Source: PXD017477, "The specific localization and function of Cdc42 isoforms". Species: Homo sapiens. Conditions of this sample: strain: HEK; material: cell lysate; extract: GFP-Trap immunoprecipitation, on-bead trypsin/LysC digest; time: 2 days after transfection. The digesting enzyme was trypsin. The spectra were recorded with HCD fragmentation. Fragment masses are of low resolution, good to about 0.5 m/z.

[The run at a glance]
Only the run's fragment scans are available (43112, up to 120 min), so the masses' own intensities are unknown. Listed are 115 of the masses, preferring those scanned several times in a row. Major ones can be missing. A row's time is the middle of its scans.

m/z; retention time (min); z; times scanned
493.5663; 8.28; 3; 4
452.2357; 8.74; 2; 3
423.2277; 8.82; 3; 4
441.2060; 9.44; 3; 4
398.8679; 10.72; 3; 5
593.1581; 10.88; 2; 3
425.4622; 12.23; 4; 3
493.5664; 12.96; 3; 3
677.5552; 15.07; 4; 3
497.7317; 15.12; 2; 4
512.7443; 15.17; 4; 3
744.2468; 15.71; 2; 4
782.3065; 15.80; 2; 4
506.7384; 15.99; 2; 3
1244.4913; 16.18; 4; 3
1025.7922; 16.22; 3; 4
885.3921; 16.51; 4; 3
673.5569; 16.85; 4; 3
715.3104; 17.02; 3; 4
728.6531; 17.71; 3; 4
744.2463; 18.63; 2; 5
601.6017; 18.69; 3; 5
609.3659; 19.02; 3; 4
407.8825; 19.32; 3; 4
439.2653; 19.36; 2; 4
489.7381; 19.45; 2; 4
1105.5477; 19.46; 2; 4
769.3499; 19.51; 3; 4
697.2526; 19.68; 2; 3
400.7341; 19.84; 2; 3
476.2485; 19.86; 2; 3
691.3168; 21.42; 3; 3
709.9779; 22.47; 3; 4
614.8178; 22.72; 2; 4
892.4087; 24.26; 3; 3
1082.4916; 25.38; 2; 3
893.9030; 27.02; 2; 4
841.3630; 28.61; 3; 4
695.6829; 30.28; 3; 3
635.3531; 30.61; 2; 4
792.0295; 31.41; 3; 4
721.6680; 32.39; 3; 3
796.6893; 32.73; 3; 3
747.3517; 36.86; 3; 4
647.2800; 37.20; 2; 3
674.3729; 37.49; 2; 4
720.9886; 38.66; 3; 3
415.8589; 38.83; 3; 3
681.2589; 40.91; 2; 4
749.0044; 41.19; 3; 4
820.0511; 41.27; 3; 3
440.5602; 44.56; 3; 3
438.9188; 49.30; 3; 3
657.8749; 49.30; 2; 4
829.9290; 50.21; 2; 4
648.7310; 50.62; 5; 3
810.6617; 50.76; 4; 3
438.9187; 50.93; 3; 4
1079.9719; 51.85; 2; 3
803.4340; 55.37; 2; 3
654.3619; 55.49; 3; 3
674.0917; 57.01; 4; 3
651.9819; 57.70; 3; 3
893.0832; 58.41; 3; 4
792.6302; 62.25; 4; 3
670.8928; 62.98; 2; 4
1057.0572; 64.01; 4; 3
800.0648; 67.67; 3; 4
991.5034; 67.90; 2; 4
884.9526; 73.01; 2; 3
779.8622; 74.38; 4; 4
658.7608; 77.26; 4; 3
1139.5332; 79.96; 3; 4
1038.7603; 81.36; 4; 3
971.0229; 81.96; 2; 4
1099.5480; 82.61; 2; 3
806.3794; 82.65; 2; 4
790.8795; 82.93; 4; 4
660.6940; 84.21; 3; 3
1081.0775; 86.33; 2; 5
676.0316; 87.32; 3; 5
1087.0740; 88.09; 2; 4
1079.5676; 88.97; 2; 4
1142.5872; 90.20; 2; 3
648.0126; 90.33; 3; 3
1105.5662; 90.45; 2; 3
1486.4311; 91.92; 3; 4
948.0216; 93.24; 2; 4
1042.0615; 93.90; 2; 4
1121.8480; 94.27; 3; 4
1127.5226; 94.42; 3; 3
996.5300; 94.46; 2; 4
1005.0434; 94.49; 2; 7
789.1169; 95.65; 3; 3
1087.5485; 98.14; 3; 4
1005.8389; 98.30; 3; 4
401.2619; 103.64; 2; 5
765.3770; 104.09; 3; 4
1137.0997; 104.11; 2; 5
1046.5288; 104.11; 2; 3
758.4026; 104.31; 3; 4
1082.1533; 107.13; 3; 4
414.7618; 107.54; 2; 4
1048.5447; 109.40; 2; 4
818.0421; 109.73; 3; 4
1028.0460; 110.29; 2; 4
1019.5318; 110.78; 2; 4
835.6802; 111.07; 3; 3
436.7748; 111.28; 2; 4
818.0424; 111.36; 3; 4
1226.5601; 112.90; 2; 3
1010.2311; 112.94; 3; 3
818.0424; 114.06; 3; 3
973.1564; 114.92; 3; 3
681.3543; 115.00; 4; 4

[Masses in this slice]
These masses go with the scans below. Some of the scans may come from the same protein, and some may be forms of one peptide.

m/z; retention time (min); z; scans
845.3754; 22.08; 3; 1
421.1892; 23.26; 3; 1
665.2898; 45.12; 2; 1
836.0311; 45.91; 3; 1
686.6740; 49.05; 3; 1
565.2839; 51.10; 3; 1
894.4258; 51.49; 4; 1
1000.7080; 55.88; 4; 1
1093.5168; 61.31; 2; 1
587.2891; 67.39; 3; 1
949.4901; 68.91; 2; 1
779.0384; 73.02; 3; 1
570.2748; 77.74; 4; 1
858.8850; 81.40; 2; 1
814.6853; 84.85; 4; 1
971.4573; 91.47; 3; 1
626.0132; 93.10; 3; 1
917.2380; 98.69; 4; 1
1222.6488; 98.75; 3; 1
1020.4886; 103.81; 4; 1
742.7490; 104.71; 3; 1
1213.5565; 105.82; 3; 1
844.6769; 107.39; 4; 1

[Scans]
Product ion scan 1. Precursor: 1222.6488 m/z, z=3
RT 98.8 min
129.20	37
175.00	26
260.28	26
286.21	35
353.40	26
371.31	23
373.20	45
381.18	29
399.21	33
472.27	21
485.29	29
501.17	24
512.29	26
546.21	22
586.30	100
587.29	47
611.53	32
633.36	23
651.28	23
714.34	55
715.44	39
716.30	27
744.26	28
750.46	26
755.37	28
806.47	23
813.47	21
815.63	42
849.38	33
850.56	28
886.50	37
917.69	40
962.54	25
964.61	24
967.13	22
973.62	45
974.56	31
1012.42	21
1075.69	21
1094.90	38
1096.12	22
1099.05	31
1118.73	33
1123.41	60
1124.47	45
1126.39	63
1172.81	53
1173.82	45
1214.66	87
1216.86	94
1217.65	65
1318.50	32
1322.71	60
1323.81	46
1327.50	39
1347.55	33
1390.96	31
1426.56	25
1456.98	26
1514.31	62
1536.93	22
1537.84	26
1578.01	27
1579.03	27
Labelled peaks: 260.28 [y2+ +IK]; 373.20 [y3+ +L]; 472.27 [y4+ +V]; 611.53 [y11++]; 1322.71 [y12+ +T]; 1536.93 [y14+ +DV]; 1347.55 [y25++]; 1390.96 [y26++ +S]; 1578.01 [y29++ +KDM]; 286.21 [b3+ +EVG]; 399.21 [b4+ +L]; 512.29 [b5+ +L]; 755.37 [b7+ +KD]; 886.50 [b8+ +M]; 815.63 [b15++]; 1123.41 [b21++]; 1172.81 [b22++ +V]; 129.20 [y1-H2O+]; 381.18 [b4-H2O+]; 371.31 [a4+]; 1216.86 [p-H2O+++]; 1323.81 [y12+ isotope]; 1537.84 [y14+ isotope]
Shortlist:
1. EVGLLKDMSPLSETEMALGKDVTPPPETEVVLIK (prob. 99%)
From: Microtubule-associated protein 4 (MAP4, P27816)

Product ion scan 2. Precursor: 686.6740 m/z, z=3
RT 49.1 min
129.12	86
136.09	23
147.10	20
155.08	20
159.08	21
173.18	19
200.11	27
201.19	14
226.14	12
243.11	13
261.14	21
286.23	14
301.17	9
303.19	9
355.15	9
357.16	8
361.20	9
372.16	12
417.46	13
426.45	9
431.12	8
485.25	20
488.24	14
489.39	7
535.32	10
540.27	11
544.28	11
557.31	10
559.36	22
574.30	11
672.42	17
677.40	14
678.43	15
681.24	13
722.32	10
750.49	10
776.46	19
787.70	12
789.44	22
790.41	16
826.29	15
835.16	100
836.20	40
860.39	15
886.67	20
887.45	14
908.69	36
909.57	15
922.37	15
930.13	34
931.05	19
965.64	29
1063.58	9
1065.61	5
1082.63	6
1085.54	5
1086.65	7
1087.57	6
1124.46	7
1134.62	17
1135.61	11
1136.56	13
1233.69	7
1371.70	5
Labelled peaks: 147.10 [y1+ +K]; 261.14 [y2+ +N]; 488.24 [y4+ +NI]; 559.36 [y5+ +A]; 672.42 [y6+ +L]; 1063.58 [y9+ +DIY]; 1134.62 [y10+ +A]; 1233.69 [y11+ +V]; 835.16 [y16++]; 886.67 [y17++ +C]; 930.13 [y18++ +S]; 965.64 [y19++ +A]; 129.12 [b2+ +AG]; 200.11 [b3+ +A]; 574.30 [b7+]; 750.49 [b16++]; 243.11 [y2-H2O+]; 357.16 [y3-NH3+]; 372.16 [b5-H2O+]; 136.09 [immonium Y]; 1135.61 [y10+ isotope]
Shortlist:
1. AGASCPSGGHVADIYLANINK (prob. 90%)
From: SLIT-ROBO Rho GTPase-activating protein 2 (SRGAP2, O75044)

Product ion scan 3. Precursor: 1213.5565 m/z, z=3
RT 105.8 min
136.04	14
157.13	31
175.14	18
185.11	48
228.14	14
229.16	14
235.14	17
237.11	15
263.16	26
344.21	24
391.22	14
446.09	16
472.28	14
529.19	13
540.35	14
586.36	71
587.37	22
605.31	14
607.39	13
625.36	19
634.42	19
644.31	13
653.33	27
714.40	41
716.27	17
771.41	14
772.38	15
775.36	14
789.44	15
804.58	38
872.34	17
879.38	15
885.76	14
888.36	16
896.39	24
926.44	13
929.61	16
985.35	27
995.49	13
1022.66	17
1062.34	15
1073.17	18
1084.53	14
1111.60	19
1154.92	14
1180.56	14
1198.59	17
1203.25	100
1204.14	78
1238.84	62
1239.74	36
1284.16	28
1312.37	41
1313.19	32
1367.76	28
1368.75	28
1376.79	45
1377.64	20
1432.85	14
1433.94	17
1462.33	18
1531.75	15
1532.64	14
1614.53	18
Labelled peaks: 175.14 [y1+ +R]; 634.42 [y6+]; 804.58 [y14++]; 929.61 [y16++ +SY]; 1022.66 [y17++ +W]; 1073.17 [y18++ +T]; 1154.92 [y19++ +Y]; 1203.25 [y20++ +P]; 1238.84 [y21++ +A]; 1312.37 [y22++ +F]; 1432.85 [y24++ +IQ]; 185.11 [b2+ +AI]; 775.36 [b8+]; 888.36 [b9+ +I]; 529.19 [y5-H2O+]; 157.13 [a2+ or y1-H2O+]; 136.04 [immonium Y]
Shortlist:
1. AIVEDCSGIQFAPYTWSYPEIDKDFESSGLDR (prob. 90%)
From: Tubulin-specific chaperone C (TBCC, Q15814)

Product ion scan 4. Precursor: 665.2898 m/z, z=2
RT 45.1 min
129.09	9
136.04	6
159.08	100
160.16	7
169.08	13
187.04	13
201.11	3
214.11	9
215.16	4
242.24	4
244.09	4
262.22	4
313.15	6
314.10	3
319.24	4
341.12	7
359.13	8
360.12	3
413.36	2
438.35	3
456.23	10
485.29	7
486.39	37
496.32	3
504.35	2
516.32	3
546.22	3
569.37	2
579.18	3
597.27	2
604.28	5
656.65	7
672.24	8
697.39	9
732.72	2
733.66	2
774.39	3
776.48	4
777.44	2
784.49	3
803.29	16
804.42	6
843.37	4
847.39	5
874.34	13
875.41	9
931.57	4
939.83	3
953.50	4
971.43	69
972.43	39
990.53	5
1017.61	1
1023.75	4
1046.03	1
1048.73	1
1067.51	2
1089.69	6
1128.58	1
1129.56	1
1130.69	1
Labelled peaks: 262.22 [y2+ +DK]; 319.24 [y3+ +G]; 569.37 [y5+ +IH]; 672.24 [y6+ +C]; 803.29 [y7+ +M]; 971.43 [y9+ +PA]; 486.39 [y9++]; 359.13 [b3+ +DGW]; 129.09 [y1-H2O+]; 244.09 [y2-H2O+]; 953.50 [y9-H2O+]; 341.12 [b3-H2O+]; 456.23 [y4+ or b4+]; 874.34 [y8+ or b8+]; 159.08 [immonium W]; 360.12 [b3+ isotope]; 804.42 [y7+ isotope]; 972.43 [y9+ isotope]
Shortlist:
1. DGWPAMCIHGDK (prob. 90%)
From: Probable ATP-dependent RNA helicase DDX17 (DDX17, Q92841)

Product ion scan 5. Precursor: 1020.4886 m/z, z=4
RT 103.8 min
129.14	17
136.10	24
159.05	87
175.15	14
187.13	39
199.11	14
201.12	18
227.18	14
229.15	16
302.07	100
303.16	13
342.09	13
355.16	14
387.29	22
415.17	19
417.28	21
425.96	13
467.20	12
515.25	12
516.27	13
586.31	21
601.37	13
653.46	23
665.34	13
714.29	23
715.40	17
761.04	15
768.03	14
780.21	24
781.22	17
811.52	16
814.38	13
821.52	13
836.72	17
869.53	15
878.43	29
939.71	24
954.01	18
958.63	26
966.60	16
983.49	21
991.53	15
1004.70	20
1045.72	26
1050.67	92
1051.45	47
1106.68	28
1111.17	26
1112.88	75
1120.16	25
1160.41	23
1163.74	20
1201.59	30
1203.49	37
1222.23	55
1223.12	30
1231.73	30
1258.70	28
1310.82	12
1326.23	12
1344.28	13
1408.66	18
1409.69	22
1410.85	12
Labelled peaks: 175.15 [y1+ +R]; 417.28 [y3+ +IE]; 516.27 [y4+ +V]; 653.46 [y5+ +H]; 869.53 [y7+ +CI]; 983.49 [y8+ +N]; 1408.66 [y11+ +FDY]; 958.63 [y15++]; 1050.67 [y17++ +PS]; 1222.23 [y31+++]; 187.13 [b2+ +SV]; 302.07 [b3+ +D]; 415.17 [b4+ +L]; 601.37 [b6+ +GE]; 966.60 [y8-NH3+]; 387.29 [a4+]; 1163.74 [y19++ or b21++]; 136.10 [immonium Y]; 159.05 [immonium W]
Shortlist:
1. SVDLGEDNVTEQTNHIIIPSYASWFDYNCIHVIER at M+1 (prob. 85%)
2. anything else (prob. 15%)
From: SWI/SNF complex subunit SMARCC1 (SMARCC1, Q92922)

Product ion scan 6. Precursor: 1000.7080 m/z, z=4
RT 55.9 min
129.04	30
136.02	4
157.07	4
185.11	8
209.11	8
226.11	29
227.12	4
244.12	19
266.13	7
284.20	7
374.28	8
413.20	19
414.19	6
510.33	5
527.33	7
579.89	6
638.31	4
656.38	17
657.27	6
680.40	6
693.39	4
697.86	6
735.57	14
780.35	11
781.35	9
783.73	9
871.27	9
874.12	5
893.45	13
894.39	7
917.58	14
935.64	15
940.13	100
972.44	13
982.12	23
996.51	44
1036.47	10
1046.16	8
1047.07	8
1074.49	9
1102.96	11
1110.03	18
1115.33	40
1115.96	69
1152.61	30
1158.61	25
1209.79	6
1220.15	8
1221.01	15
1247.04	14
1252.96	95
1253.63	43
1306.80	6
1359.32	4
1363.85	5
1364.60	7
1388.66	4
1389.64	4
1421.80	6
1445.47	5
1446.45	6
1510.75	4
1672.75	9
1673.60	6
Labelled peaks: 374.28 [y3+ +QAR]; 693.39 [y6+ +GFD]; 780.35 [y7+ +S]; 893.45 [y8+ +L]; 1158.61 [y10+ +HQ]; 579.89 [y10++]; 680.40 [y12++ +SN]; 1102.96 [y20++]; 1306.80 [y23++ +YED]; 1672.75 [y29++]; 1115.96 [y29+++]; 1252.96 [y33+++]; 244.12 [b2+ +DK]; 527.33 [b5+ +PSV]; 656.38 [b6+ +E]; 1388.66 [b12+]; 1421.80 [b25++]; 1036.47 [b27+++ +HQ]; 157.07 [y1-H2O+]; 226.11 [b2-H2O+]; 510.33 [b5-NH3+]; 638.31 [b6-H2O+]; 1074.49 [b18-H2O++ or b28+++]; 996.51 [p-H2O++++]; 136.02 [immonium Y]; 657.27 [b6+ isotope]; 894.39 [y8+ isotope]
Shortlist:
1. DKPSVEPVEEYDYEDLKESSN[Deamidated]SVSNHQLSGFDQAR (prob. 40%)
2. DKPSVEPVEEYDYEDLKESSNSVSNHQLSGFDQAR at M+1 (prob. 15%)
3. DKPSVEPVEEYDYEDLKESSNSVSN[Deamidated]HQLSGFDQAR (prob. 10%)
4. anything else (prob. 35%)
From: HBS1-like protein (HBS1L, Q9Y450), if the peptide is right

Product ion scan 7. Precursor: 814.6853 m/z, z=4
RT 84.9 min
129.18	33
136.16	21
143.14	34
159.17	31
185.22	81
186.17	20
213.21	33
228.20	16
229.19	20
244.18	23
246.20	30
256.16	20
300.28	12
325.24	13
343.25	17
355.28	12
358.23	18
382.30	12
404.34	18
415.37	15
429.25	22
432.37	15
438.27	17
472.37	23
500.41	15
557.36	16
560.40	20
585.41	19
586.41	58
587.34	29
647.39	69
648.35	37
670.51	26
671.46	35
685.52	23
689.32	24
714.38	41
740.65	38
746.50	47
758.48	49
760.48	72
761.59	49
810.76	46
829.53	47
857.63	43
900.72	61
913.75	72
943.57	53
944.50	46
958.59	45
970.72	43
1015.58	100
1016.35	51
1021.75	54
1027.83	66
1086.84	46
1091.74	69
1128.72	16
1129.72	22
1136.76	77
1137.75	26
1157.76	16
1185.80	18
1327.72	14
Labelled peaks: -
Shortlist: none found

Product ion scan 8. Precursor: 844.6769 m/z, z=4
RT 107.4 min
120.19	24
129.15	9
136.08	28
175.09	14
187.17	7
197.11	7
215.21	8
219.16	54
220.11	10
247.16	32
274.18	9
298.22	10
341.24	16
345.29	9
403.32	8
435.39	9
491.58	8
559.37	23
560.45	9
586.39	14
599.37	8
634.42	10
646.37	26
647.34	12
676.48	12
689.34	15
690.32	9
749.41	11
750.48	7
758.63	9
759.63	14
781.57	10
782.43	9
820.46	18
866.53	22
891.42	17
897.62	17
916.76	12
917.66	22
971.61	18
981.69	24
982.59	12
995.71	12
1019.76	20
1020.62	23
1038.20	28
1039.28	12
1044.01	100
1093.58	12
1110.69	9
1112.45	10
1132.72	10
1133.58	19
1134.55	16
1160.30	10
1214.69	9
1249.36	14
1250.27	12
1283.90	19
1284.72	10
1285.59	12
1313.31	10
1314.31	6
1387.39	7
Labelled peaks: 175.09 [y1+ +R]; 274.18 [y2+ +V]; 403.32 [y3+ +E]; 559.37 [y5+ +GV]; 646.37 [y6+ +S]; 866.53 [y8+ +GY]; 897.62 [y16++]; 1249.36 [y22++]; 1313.31 [y23++ +K]; 1044.01 [y28+++]; 247.16 [b2+ +FV]; 1133.58 [b20++]; 1283.90 [b23++ +EDG]; 219.16 [a2+]; 120.19 [immonium F]; 136.08 [immonium Y]; 560.45 [y5+ isotope]; 647.34 [y6+ isotope]
Shortlist:
1. FVADGIFKAELNEFLTRELAEDGYSGVEVR at M+1 (prob. 35%)
2. FVADGIFKAELN[Deamidated]EFLTRELAEDGYSGVEVR (prob. 35%)
3. FVADGIFKAELNEFLTR[Deamidated]ELAEDGYSGVEVR (prob. 5%)
4. anything else (prob. 25%)
From: Small ribosomal subunit protein uS3 (RPS3, P23396), if the peptide is right

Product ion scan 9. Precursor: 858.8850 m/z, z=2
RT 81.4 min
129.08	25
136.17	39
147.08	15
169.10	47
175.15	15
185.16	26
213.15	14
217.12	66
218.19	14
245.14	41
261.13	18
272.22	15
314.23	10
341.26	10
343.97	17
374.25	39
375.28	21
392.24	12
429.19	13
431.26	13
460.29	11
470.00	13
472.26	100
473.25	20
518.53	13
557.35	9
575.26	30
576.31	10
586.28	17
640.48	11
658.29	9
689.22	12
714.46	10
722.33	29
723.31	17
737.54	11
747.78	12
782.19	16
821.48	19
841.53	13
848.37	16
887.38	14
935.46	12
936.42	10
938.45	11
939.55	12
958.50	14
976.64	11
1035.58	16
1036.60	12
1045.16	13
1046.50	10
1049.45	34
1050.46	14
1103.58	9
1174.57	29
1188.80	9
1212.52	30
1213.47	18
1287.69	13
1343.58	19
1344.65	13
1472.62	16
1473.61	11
Labelled peaks: 147.08 [y1+ +K]; 472.26 [y4+ +PPM]; 575.26 [y5+ +C]; 722.33 [y6+ +F]; 821.48 [y7+ +V]; 935.46 [y8+ +N]; 1049.45 [y9+ +N]; 1212.52 [y10+ +Y]; 1343.58 [y11+ +M]; 1472.62 [y12+ +E]; 245.14 [b2+ +LM]; 374.25 [b3+ +E]; 782.19 [b6+ +MYN]; 129.08 [y1-H2O+]; 261.13 [y2-NH3+]; 217.12 [a2+]; 136.17 [immonium Y]; 473.25 [y4+ isotope]; 576.31 [y5+ isotope]; 723.31 [y6+ isotope]; 1050.46 [y9+ isotope]; 1213.47 [y10+ isotope]; 1344.65 [y11+ isotope]; 1473.61 [y12+ isotope]
Shortlist:
1. LMEMYNNVFCPPMK (prob. 90%)
From: SLIT-ROBO Rho GTPase-activating protein 2 (SRGAP2, O75044) (or a close relative)

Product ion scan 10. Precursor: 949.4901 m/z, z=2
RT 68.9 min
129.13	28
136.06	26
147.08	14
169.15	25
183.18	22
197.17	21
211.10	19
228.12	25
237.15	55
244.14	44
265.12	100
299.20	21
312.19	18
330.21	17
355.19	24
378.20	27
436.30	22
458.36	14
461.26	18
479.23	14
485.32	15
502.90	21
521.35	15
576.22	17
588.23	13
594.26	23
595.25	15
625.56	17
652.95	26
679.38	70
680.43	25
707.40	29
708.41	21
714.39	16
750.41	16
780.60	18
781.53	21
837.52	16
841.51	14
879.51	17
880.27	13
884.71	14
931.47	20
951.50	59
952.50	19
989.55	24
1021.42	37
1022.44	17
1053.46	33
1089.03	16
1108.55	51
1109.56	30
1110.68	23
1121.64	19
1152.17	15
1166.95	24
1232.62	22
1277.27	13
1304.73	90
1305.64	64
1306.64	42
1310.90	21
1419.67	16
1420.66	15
Labelled peaks: 147.08 [y1+ +K]; 244.14 [y2+ +P]; 485.32 [y4+ +LQ]; 679.38 [y6+ +PP]; 750.41 [y7+ +A]; 1021.42 [y10+ +APC]; 1108.55 [y11+ +S]; 1304.73 [y13+ +PV]; 652.95 [y13++]; 1419.67 [y14+ +D]; 265.12 [b2+ +TY]; 378.20 [b3+ +I]; 479.23 [b4+ +T]; 594.26 [b5+ +D]; 129.13 [y1-H2O+]; 355.19 [y3-NH3+]; 461.26 [b4-H2O+]; 576.22 [b5-H2O+]; 237.15 [a2+]; 136.06 [immonium Y]; 680.43 [y6+ isotope]; 1022.44 [y10+ isotope]; 1109.56 [y11+ isotope]; 1305.64 [y13+ isotope]; 1420.66 [y14+ isotope]
Shortlist:
1. TYITDPVSAPCAPPLQPK (prob. 90%)
From: Lipoma-preferred partner (LPP, Q93052)

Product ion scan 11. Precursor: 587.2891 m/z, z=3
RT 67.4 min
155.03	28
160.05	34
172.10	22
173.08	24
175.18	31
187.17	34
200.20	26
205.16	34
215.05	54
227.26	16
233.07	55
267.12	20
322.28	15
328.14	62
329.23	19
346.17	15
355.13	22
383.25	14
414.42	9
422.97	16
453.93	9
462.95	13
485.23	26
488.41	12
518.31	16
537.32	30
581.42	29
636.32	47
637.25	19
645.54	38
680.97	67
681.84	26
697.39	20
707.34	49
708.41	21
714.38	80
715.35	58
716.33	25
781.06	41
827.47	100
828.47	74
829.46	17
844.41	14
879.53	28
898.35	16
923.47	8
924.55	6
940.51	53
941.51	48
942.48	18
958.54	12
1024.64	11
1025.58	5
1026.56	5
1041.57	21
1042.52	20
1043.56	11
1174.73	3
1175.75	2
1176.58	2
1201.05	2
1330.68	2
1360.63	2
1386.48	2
Labelled peaks: 175.18 [y1+ +R]; 537.32 [y5+]; 636.32 [y6+ +V]; 707.34 [y7+ +A]; 844.41 [y8+ +H]; 422.97 [y8++]; 958.54 [y9+ +N]; 1174.73 [y11+ +CL]; 645.54 [y12++ +D]; 1360.63 [y13+ +A]; 680.97 [y13++]; 781.06 [y15++ +SL]; 200.20 [b2+ +QA]; 714.38 [b14++]; 383.25 [b4-NH3+]; 898.35 [b9-H2O+]; 518.31 [b10-H2O++]; 172.10 [a2+]; 581.42 [p-H2O+++]; 637.25 [y6+ isotope]; 708.41 [y7+ isotope]; 1175.75 [y11+ isotope]
Shortlist:
1. QASLADCLNHAVGFASR (prob. 90%)
From: Exportin-T (XPOT, O43592)

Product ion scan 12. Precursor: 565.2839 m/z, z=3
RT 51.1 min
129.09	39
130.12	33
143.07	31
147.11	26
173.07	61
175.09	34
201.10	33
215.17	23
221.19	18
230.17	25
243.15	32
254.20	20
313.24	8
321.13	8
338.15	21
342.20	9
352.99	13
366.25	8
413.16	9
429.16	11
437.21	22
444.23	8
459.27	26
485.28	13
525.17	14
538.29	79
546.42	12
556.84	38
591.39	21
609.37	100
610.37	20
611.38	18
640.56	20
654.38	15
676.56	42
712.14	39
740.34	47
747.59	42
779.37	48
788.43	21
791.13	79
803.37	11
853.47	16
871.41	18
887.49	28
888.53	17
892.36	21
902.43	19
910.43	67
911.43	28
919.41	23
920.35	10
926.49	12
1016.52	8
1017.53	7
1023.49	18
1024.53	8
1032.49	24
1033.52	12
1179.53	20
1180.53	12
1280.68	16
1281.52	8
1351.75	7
Labelled peaks: 147.11 [y1+ +K]; 525.17 [y4+ +CFQ]; 654.38 [y5+ +E]; 919.41 [y7+ +QH]; 1032.49 [y8+ +I]; 1179.53 [y9+ +F]; 1280.68 [y10+ +T]; 1351.75 [y11+ +A]; 676.56 [y11++]; 712.14 [y12++ +A]; 747.59 [y13++ +A]; 791.13 [y14++ +S]; 201.10 [b2+ +IS]; 129.09 [y1-H2O+]; 902.43 [y7-NH3+]; 254.20 [b3-H2O+]; 1023.49 [b10-NH3+]; 173.07 [a2+]; 920.35 [y7+ isotope]; 1024.53 [b10-NH3+ isotope]; 1033.52 [y8+ isotope]; 1180.53 [y9+ isotope]; 1281.52 [y10+ isotope]
Shortlist:
1. ISAAATFIQHECFQK (prob. 90%)
From: Plakophilin-2 (PKP2, Q99959)

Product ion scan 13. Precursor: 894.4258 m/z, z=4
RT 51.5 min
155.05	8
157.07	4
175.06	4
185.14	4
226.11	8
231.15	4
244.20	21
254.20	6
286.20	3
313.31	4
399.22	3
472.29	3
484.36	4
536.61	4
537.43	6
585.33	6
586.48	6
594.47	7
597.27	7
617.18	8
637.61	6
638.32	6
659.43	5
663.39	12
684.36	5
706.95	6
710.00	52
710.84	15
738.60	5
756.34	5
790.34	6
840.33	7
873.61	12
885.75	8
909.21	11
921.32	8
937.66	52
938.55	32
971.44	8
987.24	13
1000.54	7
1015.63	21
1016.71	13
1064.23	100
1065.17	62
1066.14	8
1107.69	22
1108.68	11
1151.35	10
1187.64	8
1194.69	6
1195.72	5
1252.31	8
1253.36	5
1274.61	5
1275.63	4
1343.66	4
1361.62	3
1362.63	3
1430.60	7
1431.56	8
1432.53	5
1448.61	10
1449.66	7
Labelled peaks: 244.20 [y2+ +PK]; 659.43 [y6+]; 790.34 [y7+ +M]; 1000.54 [y9+ +PI]; 873.61 [y16++]; 909.21 [y17++ +A]; 937.66 [y18++ +G]; 987.24 [y19++ +V]; 1015.63 [y20++ +G]; 1064.23 [y21++ +P]; 710.00 [y21+++]; 1107.69 [y22++ +S]; 1151.35 [y23++ +S]; 1194.69 [y24++ +S]; 1252.31 [y25++ +D]; 484.36 [b5+]; 597.27 [b6+ +L]; 684.36 [b7+ +S]; 971.44 [b10+ +SSL]; 1187.64 [b12+ +TD]; 594.47 [b12++]; 1274.61 [b13+ +S]; 1361.62 [b14+ +S]; 1448.61 [b15+ +S]; 226.11 [y2-H2O+]; 185.14 [b2-H2O+]; 840.33 [b9-H2O+]; 1343.66 [b14-H2O+]; 1430.60 [b15-H2O+]; 175.06 [a2+]; 399.22 [a4+]; 1275.63 [b13+ isotope]; 1362.63 [b14+ isotope]; 1449.66 [b15+ isotope]
Shortlist:
1. SDSHGLSSSLTDSSSPGVGASCRPSSQPIMSQSLPK (prob. 90%)
From: SLIT-ROBO Rho GTPase-activating protein 2 (SRGAP2, O75044)

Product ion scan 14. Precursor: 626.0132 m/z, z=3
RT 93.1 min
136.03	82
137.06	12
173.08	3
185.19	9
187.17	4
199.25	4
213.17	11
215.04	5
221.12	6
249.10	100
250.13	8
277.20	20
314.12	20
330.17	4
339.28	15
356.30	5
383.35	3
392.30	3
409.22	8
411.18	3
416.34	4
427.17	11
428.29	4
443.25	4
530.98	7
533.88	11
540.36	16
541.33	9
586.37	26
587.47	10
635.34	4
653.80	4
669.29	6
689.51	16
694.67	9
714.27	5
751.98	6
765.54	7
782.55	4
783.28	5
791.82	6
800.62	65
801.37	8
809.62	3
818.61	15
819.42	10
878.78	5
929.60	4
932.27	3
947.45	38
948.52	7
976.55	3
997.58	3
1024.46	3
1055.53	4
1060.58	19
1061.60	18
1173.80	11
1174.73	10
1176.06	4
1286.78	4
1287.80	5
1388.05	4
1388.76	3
Labelled peaks: 416.34 [y3+ +LRK]; 586.37 [y5+ +GL]; 689.51 [y6+ +C]; 818.61 [y7+ +E]; 947.45 [y8+ +E]; 1060.58 [y9+ +L]; 530.98 [y9++]; 1173.80 [y10+ +L]; 1286.78 [y11+ +L]; 694.67 [y12++ +T]; 751.98 [y13++ +D]; 800.62 [y14++ +P]; 277.20 [b2+ +YL]; 929.60 [b8+]; 356.30 [b3-H2O+]; 249.10 [a2+]; 136.03 [immonium Y]; 819.42 [y7+ isotope]; 948.52 [y8+ isotope]
Shortlist:
1. YLPDTLLLEECGLLRK (prob. 90%)
From: Catechol O-methyltransferase (COMT, P21964)

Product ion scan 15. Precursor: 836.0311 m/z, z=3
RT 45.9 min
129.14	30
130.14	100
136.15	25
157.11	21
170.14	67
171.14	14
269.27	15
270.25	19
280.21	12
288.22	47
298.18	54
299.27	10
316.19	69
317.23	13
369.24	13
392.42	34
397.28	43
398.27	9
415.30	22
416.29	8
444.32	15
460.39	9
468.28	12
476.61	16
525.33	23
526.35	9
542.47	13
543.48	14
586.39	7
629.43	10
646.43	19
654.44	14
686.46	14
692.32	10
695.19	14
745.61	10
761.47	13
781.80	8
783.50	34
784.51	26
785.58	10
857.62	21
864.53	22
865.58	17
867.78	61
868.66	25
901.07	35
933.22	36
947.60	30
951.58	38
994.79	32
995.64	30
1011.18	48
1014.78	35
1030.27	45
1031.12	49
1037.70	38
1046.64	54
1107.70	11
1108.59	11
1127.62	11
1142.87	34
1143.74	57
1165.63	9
Labelled peaks: -
Shortlist: no peptide assigned

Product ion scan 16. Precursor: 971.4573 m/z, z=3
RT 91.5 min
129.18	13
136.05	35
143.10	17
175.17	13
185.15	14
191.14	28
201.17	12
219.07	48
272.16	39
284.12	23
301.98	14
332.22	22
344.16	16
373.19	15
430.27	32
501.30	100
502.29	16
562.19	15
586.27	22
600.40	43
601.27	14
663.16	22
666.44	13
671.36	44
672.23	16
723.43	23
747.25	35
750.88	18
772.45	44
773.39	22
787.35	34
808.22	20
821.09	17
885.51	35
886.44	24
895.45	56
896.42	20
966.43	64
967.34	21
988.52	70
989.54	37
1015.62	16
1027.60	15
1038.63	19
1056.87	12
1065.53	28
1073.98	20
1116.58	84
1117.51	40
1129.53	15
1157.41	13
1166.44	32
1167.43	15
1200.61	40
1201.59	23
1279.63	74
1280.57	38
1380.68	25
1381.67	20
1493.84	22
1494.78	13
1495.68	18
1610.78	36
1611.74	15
Labelled peaks: 175.17 [y1+ +R]; 272.16 [y2+ +P]; 373.19 [y3+ +T]; 430.27 [y4+ +G]; 501.30 [y5+ +A]; 600.40 [y6+ +V]; 671.36 [y7+ +A]; 772.45 [y8+ +T]; 885.51 [y9+ +L]; 988.52 [y10+ +C]; 1116.58 [y11+ +Q]; 1279.63 [y12+ +Y]; 1380.68 [y13+ +T]; 1495.68 [y14+ +D]; 1610.78 [y15+ +D]; 136.05 [immonium Y]; 502.29 [y5+ isotope]; 601.27 [y6+ isotope]; 672.23 [y7+ isotope]; 773.39 [y8+ isotope]; 886.44 [y9+ isotope]; 989.54 [y10+ isotope]; 1117.51 [y11+ isotope]; 1280.57 [y12+ isotope]; 1381.67 [y13+ isotope]; 1611.74 [y15+ isotope]
Shortlist:
1. GDPDDAARRSM[+15.9949]IDDTYQCLTAVAGTPR at M+1 (prob. 90%)
From: Neurochondrin (NCDN, Q9UBB6)

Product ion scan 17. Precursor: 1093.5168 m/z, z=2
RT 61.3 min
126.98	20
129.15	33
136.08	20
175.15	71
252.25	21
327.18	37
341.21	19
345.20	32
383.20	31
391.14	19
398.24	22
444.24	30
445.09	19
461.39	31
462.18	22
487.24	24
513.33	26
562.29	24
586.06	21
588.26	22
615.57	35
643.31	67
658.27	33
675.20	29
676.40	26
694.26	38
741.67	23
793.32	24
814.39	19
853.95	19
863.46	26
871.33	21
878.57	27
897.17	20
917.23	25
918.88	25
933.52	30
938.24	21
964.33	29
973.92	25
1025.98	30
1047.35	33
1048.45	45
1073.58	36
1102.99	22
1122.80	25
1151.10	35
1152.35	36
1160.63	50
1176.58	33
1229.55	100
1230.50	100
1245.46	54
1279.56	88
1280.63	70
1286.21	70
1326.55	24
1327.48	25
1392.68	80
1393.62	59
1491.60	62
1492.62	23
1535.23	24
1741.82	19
Labelled peaks: 175.15 [y1+ +R]; 461.39 [y4+ +ASQ]; 562.29 [y5+ +T]; 675.20 [y6+ +L]; 933.52 [y9+ +GSN]; 1048.45 [y10+ +D]; 1176.58 [y11+ +Q]; 1279.56 [y12+ +C]; 1392.68 [y13+ +I]; 1491.60 [y14+ +V]; 1741.82 [y16+ +SY]; 871.33 [y16++]; 129.15 [b2+ +AG]; 345.20 [b4+ +DT]; 444.24 [b5+ +V]; 694.26 [b7+ +SY]; 793.32 [b8+ +V]; 327.18 [b4-H2O+]; 513.33 [b6-H2O+]; 878.57 [a9+]; 136.08 [immonium Y]; 1280.63 [y12+ isotope]; 1393.62 [y13+ isotope]
Shortlist:
1. AGDTVSYVICQDGSNLTASQR at M+1 (prob. 90%)
From: DNA polymerase alpha catalytic subunit (POLA1, P09884)

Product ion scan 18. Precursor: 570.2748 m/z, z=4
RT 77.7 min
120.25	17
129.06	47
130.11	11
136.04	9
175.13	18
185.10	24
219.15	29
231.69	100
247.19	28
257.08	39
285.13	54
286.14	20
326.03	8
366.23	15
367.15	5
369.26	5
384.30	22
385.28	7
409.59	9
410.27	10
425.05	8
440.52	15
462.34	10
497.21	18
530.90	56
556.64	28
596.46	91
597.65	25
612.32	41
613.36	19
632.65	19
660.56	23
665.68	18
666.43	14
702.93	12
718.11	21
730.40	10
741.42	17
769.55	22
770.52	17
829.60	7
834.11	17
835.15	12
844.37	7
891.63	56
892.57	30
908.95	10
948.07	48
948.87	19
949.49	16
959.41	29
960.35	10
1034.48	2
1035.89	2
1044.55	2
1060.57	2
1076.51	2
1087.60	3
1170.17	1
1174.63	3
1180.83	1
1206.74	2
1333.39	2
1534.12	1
Labelled peaks: 175.13 [y1+ +R]; 462.34 [y3+ +MR]; 231.69 [y3++]; 1060.57 [y8+]; 530.90 [y8++]; 596.46 [y9++ +M]; 660.56 [y10++ +K]; 718.11 [y11++ +D]; 769.55 [y12++ +C]; 834.11 [y13++ +E]; 556.64 [y13+++]; 891.63 [y14++ +D]; 948.07 [y15++ +L]; 632.65 [y15+++]; 665.68 [y16+++ +V]; 285.13 [b2+ +HF]; 384.30 [b3+ +V]; 497.21 [b4+ +L]; 612.32 [b5+ +D]; 741.42 [b6+ +E]; 844.37 [b7+ +C]; 959.41 [b8+ +D]; 1087.60 [b9+ +K]; 666.43 [b11++ +ML]; 908.95 [b15++]; 1174.63 [y9-NH3+]; 366.23 [b3-H2O+]; 257.08 [a2+]; 120.25 [immonium F]; 367.15 [b3-H2O+ isotope]; 385.28 [b3+ isotope]; 613.36 [b5+ isotope]; 960.35 [b8+ isotope]
Shortlist:
1. HFVLDECDKMLEQLDMRR (prob. 90%)
From: ATP-dependent RNA helicase DDX39A (DDX39A, O00148)

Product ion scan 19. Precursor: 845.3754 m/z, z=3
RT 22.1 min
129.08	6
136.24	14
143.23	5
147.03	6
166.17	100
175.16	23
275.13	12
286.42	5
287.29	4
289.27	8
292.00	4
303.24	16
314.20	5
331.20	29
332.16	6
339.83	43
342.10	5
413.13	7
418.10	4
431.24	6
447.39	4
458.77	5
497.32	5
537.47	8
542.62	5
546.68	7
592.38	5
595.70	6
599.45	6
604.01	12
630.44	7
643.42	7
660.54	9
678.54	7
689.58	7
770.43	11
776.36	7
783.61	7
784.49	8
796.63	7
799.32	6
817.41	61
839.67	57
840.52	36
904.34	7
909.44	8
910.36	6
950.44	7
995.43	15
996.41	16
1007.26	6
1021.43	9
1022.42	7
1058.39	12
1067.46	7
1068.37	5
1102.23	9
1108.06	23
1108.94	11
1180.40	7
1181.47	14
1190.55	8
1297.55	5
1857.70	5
Labelled peaks: 175.16 [y1+ +R]; 331.20 [y2+ +R]; 166.17 [y2++]; 275.13 [y4++ +CD]; 339.83 [y5++ +E]; 542.62 [y8++ +YQD]; 770.43 [y12++]; 1007.26 [y17++]; 1108.06 [y19++ +TT]; 995.43 [b9+]; 546.68 [b10++ +P]; 604.01 [b11++ +N]; 660.54 [b12++ +L]; 1102.23 [b19++]; 1180.40 [b20++ +R]; 314.20 [y2-NH3+]; 776.36 [y6-NH3+]; 904.34 [y7-NH3+]; 1067.46 [y8-NH3+]; 303.24 [b2-NH3+]; 592.38 [b5-NH3+]; 839.67 [p-H2O+++]; 136.24 [immonium Y]; 1068.37 [y8-NH3+ isotope]
Shortlist:
1. YRTTSSANNPNLMYQDECDRR (prob. 90%)
From: Probable ATP-dependent RNA helicase DDX17 (DDX17, Q92841)

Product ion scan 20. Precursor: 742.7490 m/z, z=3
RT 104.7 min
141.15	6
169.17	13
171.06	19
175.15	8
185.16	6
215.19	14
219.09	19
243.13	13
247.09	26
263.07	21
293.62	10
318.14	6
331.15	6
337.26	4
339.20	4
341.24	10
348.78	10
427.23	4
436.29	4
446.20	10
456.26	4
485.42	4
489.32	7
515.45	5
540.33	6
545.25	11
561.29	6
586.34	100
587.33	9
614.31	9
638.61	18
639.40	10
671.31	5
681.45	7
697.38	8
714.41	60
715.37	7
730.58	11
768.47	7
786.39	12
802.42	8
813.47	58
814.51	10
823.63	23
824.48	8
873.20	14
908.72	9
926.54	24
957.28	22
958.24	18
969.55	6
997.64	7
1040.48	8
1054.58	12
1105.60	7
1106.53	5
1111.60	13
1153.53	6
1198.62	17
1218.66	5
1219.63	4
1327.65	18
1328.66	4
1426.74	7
Labelled peaks: 175.15 [y1+ +R]; 456.26 [y4+ +PAL]; 681.45 [y6+ +PK]; 768.47 [y7+ +S]; 1105.60 [y10+ +FCS]; 1218.66 [y11+ +L]; 730.58 [y13++ +LQ]; 823.63 [y15++ +SV]; 873.20 [y16++ +V]; 908.72 [y17++ +A]; 957.28 [y18++ +P]; 638.61 [y18+++]; 243.13 [b2+ +EL]; 561.29 [b11++]; 215.19 [a2+]; 341.24 [y3-H2O+ or y6++]; 1106.53 [y10+ isotope]; 1219.63 [y11+ isotope]
Shortlist:
1. ELAPAVSVLQLFCSSPKPALR (prob. 90%)
From: Coatomer subunit gamma-2 (COPG2, Q9UBF2)

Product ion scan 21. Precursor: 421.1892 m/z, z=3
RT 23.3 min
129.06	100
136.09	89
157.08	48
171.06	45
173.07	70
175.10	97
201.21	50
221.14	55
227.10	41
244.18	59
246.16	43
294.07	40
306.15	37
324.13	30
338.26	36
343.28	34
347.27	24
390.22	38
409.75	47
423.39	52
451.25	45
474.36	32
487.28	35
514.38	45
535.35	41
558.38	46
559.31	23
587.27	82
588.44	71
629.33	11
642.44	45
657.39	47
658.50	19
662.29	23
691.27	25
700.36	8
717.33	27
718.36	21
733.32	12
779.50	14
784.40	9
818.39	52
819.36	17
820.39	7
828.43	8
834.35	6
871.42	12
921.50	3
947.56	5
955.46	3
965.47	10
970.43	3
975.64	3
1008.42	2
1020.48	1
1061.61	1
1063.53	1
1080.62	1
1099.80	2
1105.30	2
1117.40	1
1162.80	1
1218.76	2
Labelled peaks: 175.10 [y1+ +R]; 246.16 [y2+ +A]; 338.26 [y5++ +YYC]; 423.39 [y7++ +AV]; 1061.61 [y9+ +DT]; 201.21 [b2+ +AE]; 587.27 [b6+]; 294.07 [b6++]; 157.08 [y1-H2O+]; 828.43 [y7-NH3+]; 535.35 [b10-H2O++]; 173.07 [a2+]; 136.09 [immonium Y]
Shortlist:
1. AEDTAVYYCAR (prob. 90%)
From: Immunoglobulin heavy variable 3-66 (IGHV3-66, A0A0C4DH42) (or a close relative)

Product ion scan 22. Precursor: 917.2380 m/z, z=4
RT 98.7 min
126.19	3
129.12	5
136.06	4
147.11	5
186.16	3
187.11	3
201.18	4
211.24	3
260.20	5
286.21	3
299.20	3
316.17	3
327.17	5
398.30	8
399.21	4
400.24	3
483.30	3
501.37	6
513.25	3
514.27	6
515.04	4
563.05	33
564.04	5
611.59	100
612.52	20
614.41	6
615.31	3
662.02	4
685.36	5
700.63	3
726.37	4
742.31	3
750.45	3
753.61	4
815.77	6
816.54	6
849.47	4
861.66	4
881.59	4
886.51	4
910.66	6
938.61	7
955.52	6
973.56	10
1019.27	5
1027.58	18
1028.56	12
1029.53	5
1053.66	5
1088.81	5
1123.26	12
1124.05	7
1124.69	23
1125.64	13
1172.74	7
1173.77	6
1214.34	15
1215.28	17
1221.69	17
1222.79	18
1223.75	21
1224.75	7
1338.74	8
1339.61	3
Same neutral mass as scan 1, at another charge and at about the same time. Recurring here: that scan's b8+, b21++, b22++, y2+ and y11++.
Labelled peaks: 147.11 [y1+ +K]; 260.20 [y2+ +I]; 1027.58 [y9+]; 1124.69 [y10+ +P]; 563.05 [y10++]; 1221.69 [y11+ +P]; 611.59 [y11++]; 662.02 [y12++ +T]; 861.66 [y16++]; 1019.27 [y19++ +MAL]; 886.51 [b8+]; 973.56 [b9+ +S]; 1123.26 [b21++]; 1172.74 [b22++ +V]; 1222.79 [b23++ +T]; 129.12 [y1-H2O+]; 955.52 [b9-H2O+]; 1214.34 [b23-H2O++]; 201.18 [a2+]; 1028.56 [y9+ isotope]; 1125.64 [y10+ isotope]
Shortlist:
1. EVGLLKDMSPLSETEMALGKDVTPPPETEVVLIK (prob. 99%)
From: Microtubule-associated protein 4 (MAP4, P27816)

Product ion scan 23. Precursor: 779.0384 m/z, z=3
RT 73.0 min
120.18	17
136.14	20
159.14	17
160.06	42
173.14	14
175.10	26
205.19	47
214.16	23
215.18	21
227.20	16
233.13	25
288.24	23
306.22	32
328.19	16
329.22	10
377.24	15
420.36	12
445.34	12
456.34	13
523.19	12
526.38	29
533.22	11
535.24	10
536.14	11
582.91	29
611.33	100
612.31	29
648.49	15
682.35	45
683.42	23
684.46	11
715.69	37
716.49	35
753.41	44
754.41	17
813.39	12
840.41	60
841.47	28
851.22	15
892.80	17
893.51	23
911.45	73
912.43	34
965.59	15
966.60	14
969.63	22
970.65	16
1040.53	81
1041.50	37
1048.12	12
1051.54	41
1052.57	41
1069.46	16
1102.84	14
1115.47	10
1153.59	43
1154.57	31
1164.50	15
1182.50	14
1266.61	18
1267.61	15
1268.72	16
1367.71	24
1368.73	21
Labelled peaks: 175.10 [y1+ +R]; 306.22 [y2+ +M]; 377.24 [y3+ +A]; 611.33 [y5+ +PH]; 682.35 [y6+ +A]; 753.41 [y7+ +A]; 840.41 [y8+ +S]; 911.45 [y9+ +A]; 456.34 [y9++]; 1040.53 [y10+ +E]; 1153.59 [y11+ +L]; 1266.61 [y12+ +L]; 1367.71 [y13+ +T]; 1102.84 [y23++]; 233.13 [b2+ +MT]; 1069.46 [b12+]; 535.24 [b12++]; 1182.50 [b13+ +L]; 648.49 [b14++ +L]; 288.24 [y2-H2O+]; 533.22 [b6-H2O+]; 526.38 [b12-H2O++]; 1164.50 [b13-H2O+]; 582.91 [b13-H2O++]; 205.19 [a2+]; 120.18 [immonium F]; 612.31 [y5+ isotope]; 683.42 [y6+ isotope]; 754.41 [y7+ isotope]; 841.47 [y8+ isotope]; 912.43 [y9+ isotope]; 1041.50 [y10+ isotope]; 1154.57 [y11+ isotope]; 1267.61 [y12+ isotope]; 1368.73 [y13+ isotope]
Shortlist:
1. MTGGGFGGCTVTLLEASAAPHAMR (prob. 90%)
From: Galactokinase (GALK1, P51570)

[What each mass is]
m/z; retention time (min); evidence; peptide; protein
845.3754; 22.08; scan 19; YRTTSSANNPNLMYQDECDRR; DDX17
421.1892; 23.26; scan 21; AEDTAVYYCAR; IGHV3-66 (or a close relative)
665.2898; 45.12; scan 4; DGWPAMCIHGDK; DDX17
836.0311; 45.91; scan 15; no label; -
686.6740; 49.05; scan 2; AGASCPSGGHVADIYLANINK; SRGAP2
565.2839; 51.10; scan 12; ISAAATFIQHECFQK; PKP2
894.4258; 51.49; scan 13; SDSHGLSSSLTDSSSPGVGASCRPSSQPIMSQSLPK; SRGAP2
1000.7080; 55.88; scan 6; DKPSVEPVEEYDYEDLKESSN[Deamidated]SVSNHQLSGFDQAR (only a guess); HBS1L, if the peptide is right
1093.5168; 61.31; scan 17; AGDTVSYVICQDGSNLTASQR at M+1; POLA1
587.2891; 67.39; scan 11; QASLADCLNHAVGFASR; XPOT
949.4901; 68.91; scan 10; TYITDPVSAPCAPPLQPK; LPP
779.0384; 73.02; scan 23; MTGGGFGGCTVTLLEASAAPHAMR; GALK1
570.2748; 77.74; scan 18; HFVLDECDKMLEQLDMRR; DDX39A
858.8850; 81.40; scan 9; LMEMYNNVFCPPMK; SRGAP2 (or a close relative)
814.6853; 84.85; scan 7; no label; -
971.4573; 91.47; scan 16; GDPDDAARRSM[+15.9949]IDDTYQCLTAVAGTPR at M+1; NCDN
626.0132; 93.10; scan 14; YLPDTLLLEECGLLRK; COMT
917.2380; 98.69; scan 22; EVGLLKDMSPLSETEMALGKDVTPPPETEVVLIK; MAP4
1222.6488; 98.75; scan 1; EVGLLKDMSPLSETEMALGKDVTPPPETEVVLIK; MAP4
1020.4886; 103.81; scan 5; SVDLGEDNVTEQTNHIIIPSYASWFDYNCIHVIER at M+1; SMARCC1
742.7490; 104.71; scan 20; ELAPAVSVLQLFCSSPKPALR; COPG2
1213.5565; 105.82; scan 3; AIVEDCSGIQFAPYTWSYPEIDKDFESSGLDR; TBCC
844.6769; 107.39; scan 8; FVADGIFKAELNEFLTRELAEDGYSGVEVR at M+1 (only a guess); RPS3, if the peptide is right

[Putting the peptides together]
- Scans 2, 9 and 13: 3 peptides of SLIT-ROBO Rho GTPase-activating protein 2 (SRGAP2, O75044). These scans cover residues 329-342, 816-836 and 852-887 of its 1071 residues. 1 of the peptides could also come from a close relative.
- Scans 4 and 19: 2 peptides of Probable ATP-dependent RNA helicase DDX17 (DDX17, Q92841). These scans cover residues 441-452 and 567-587 of its 729 residues.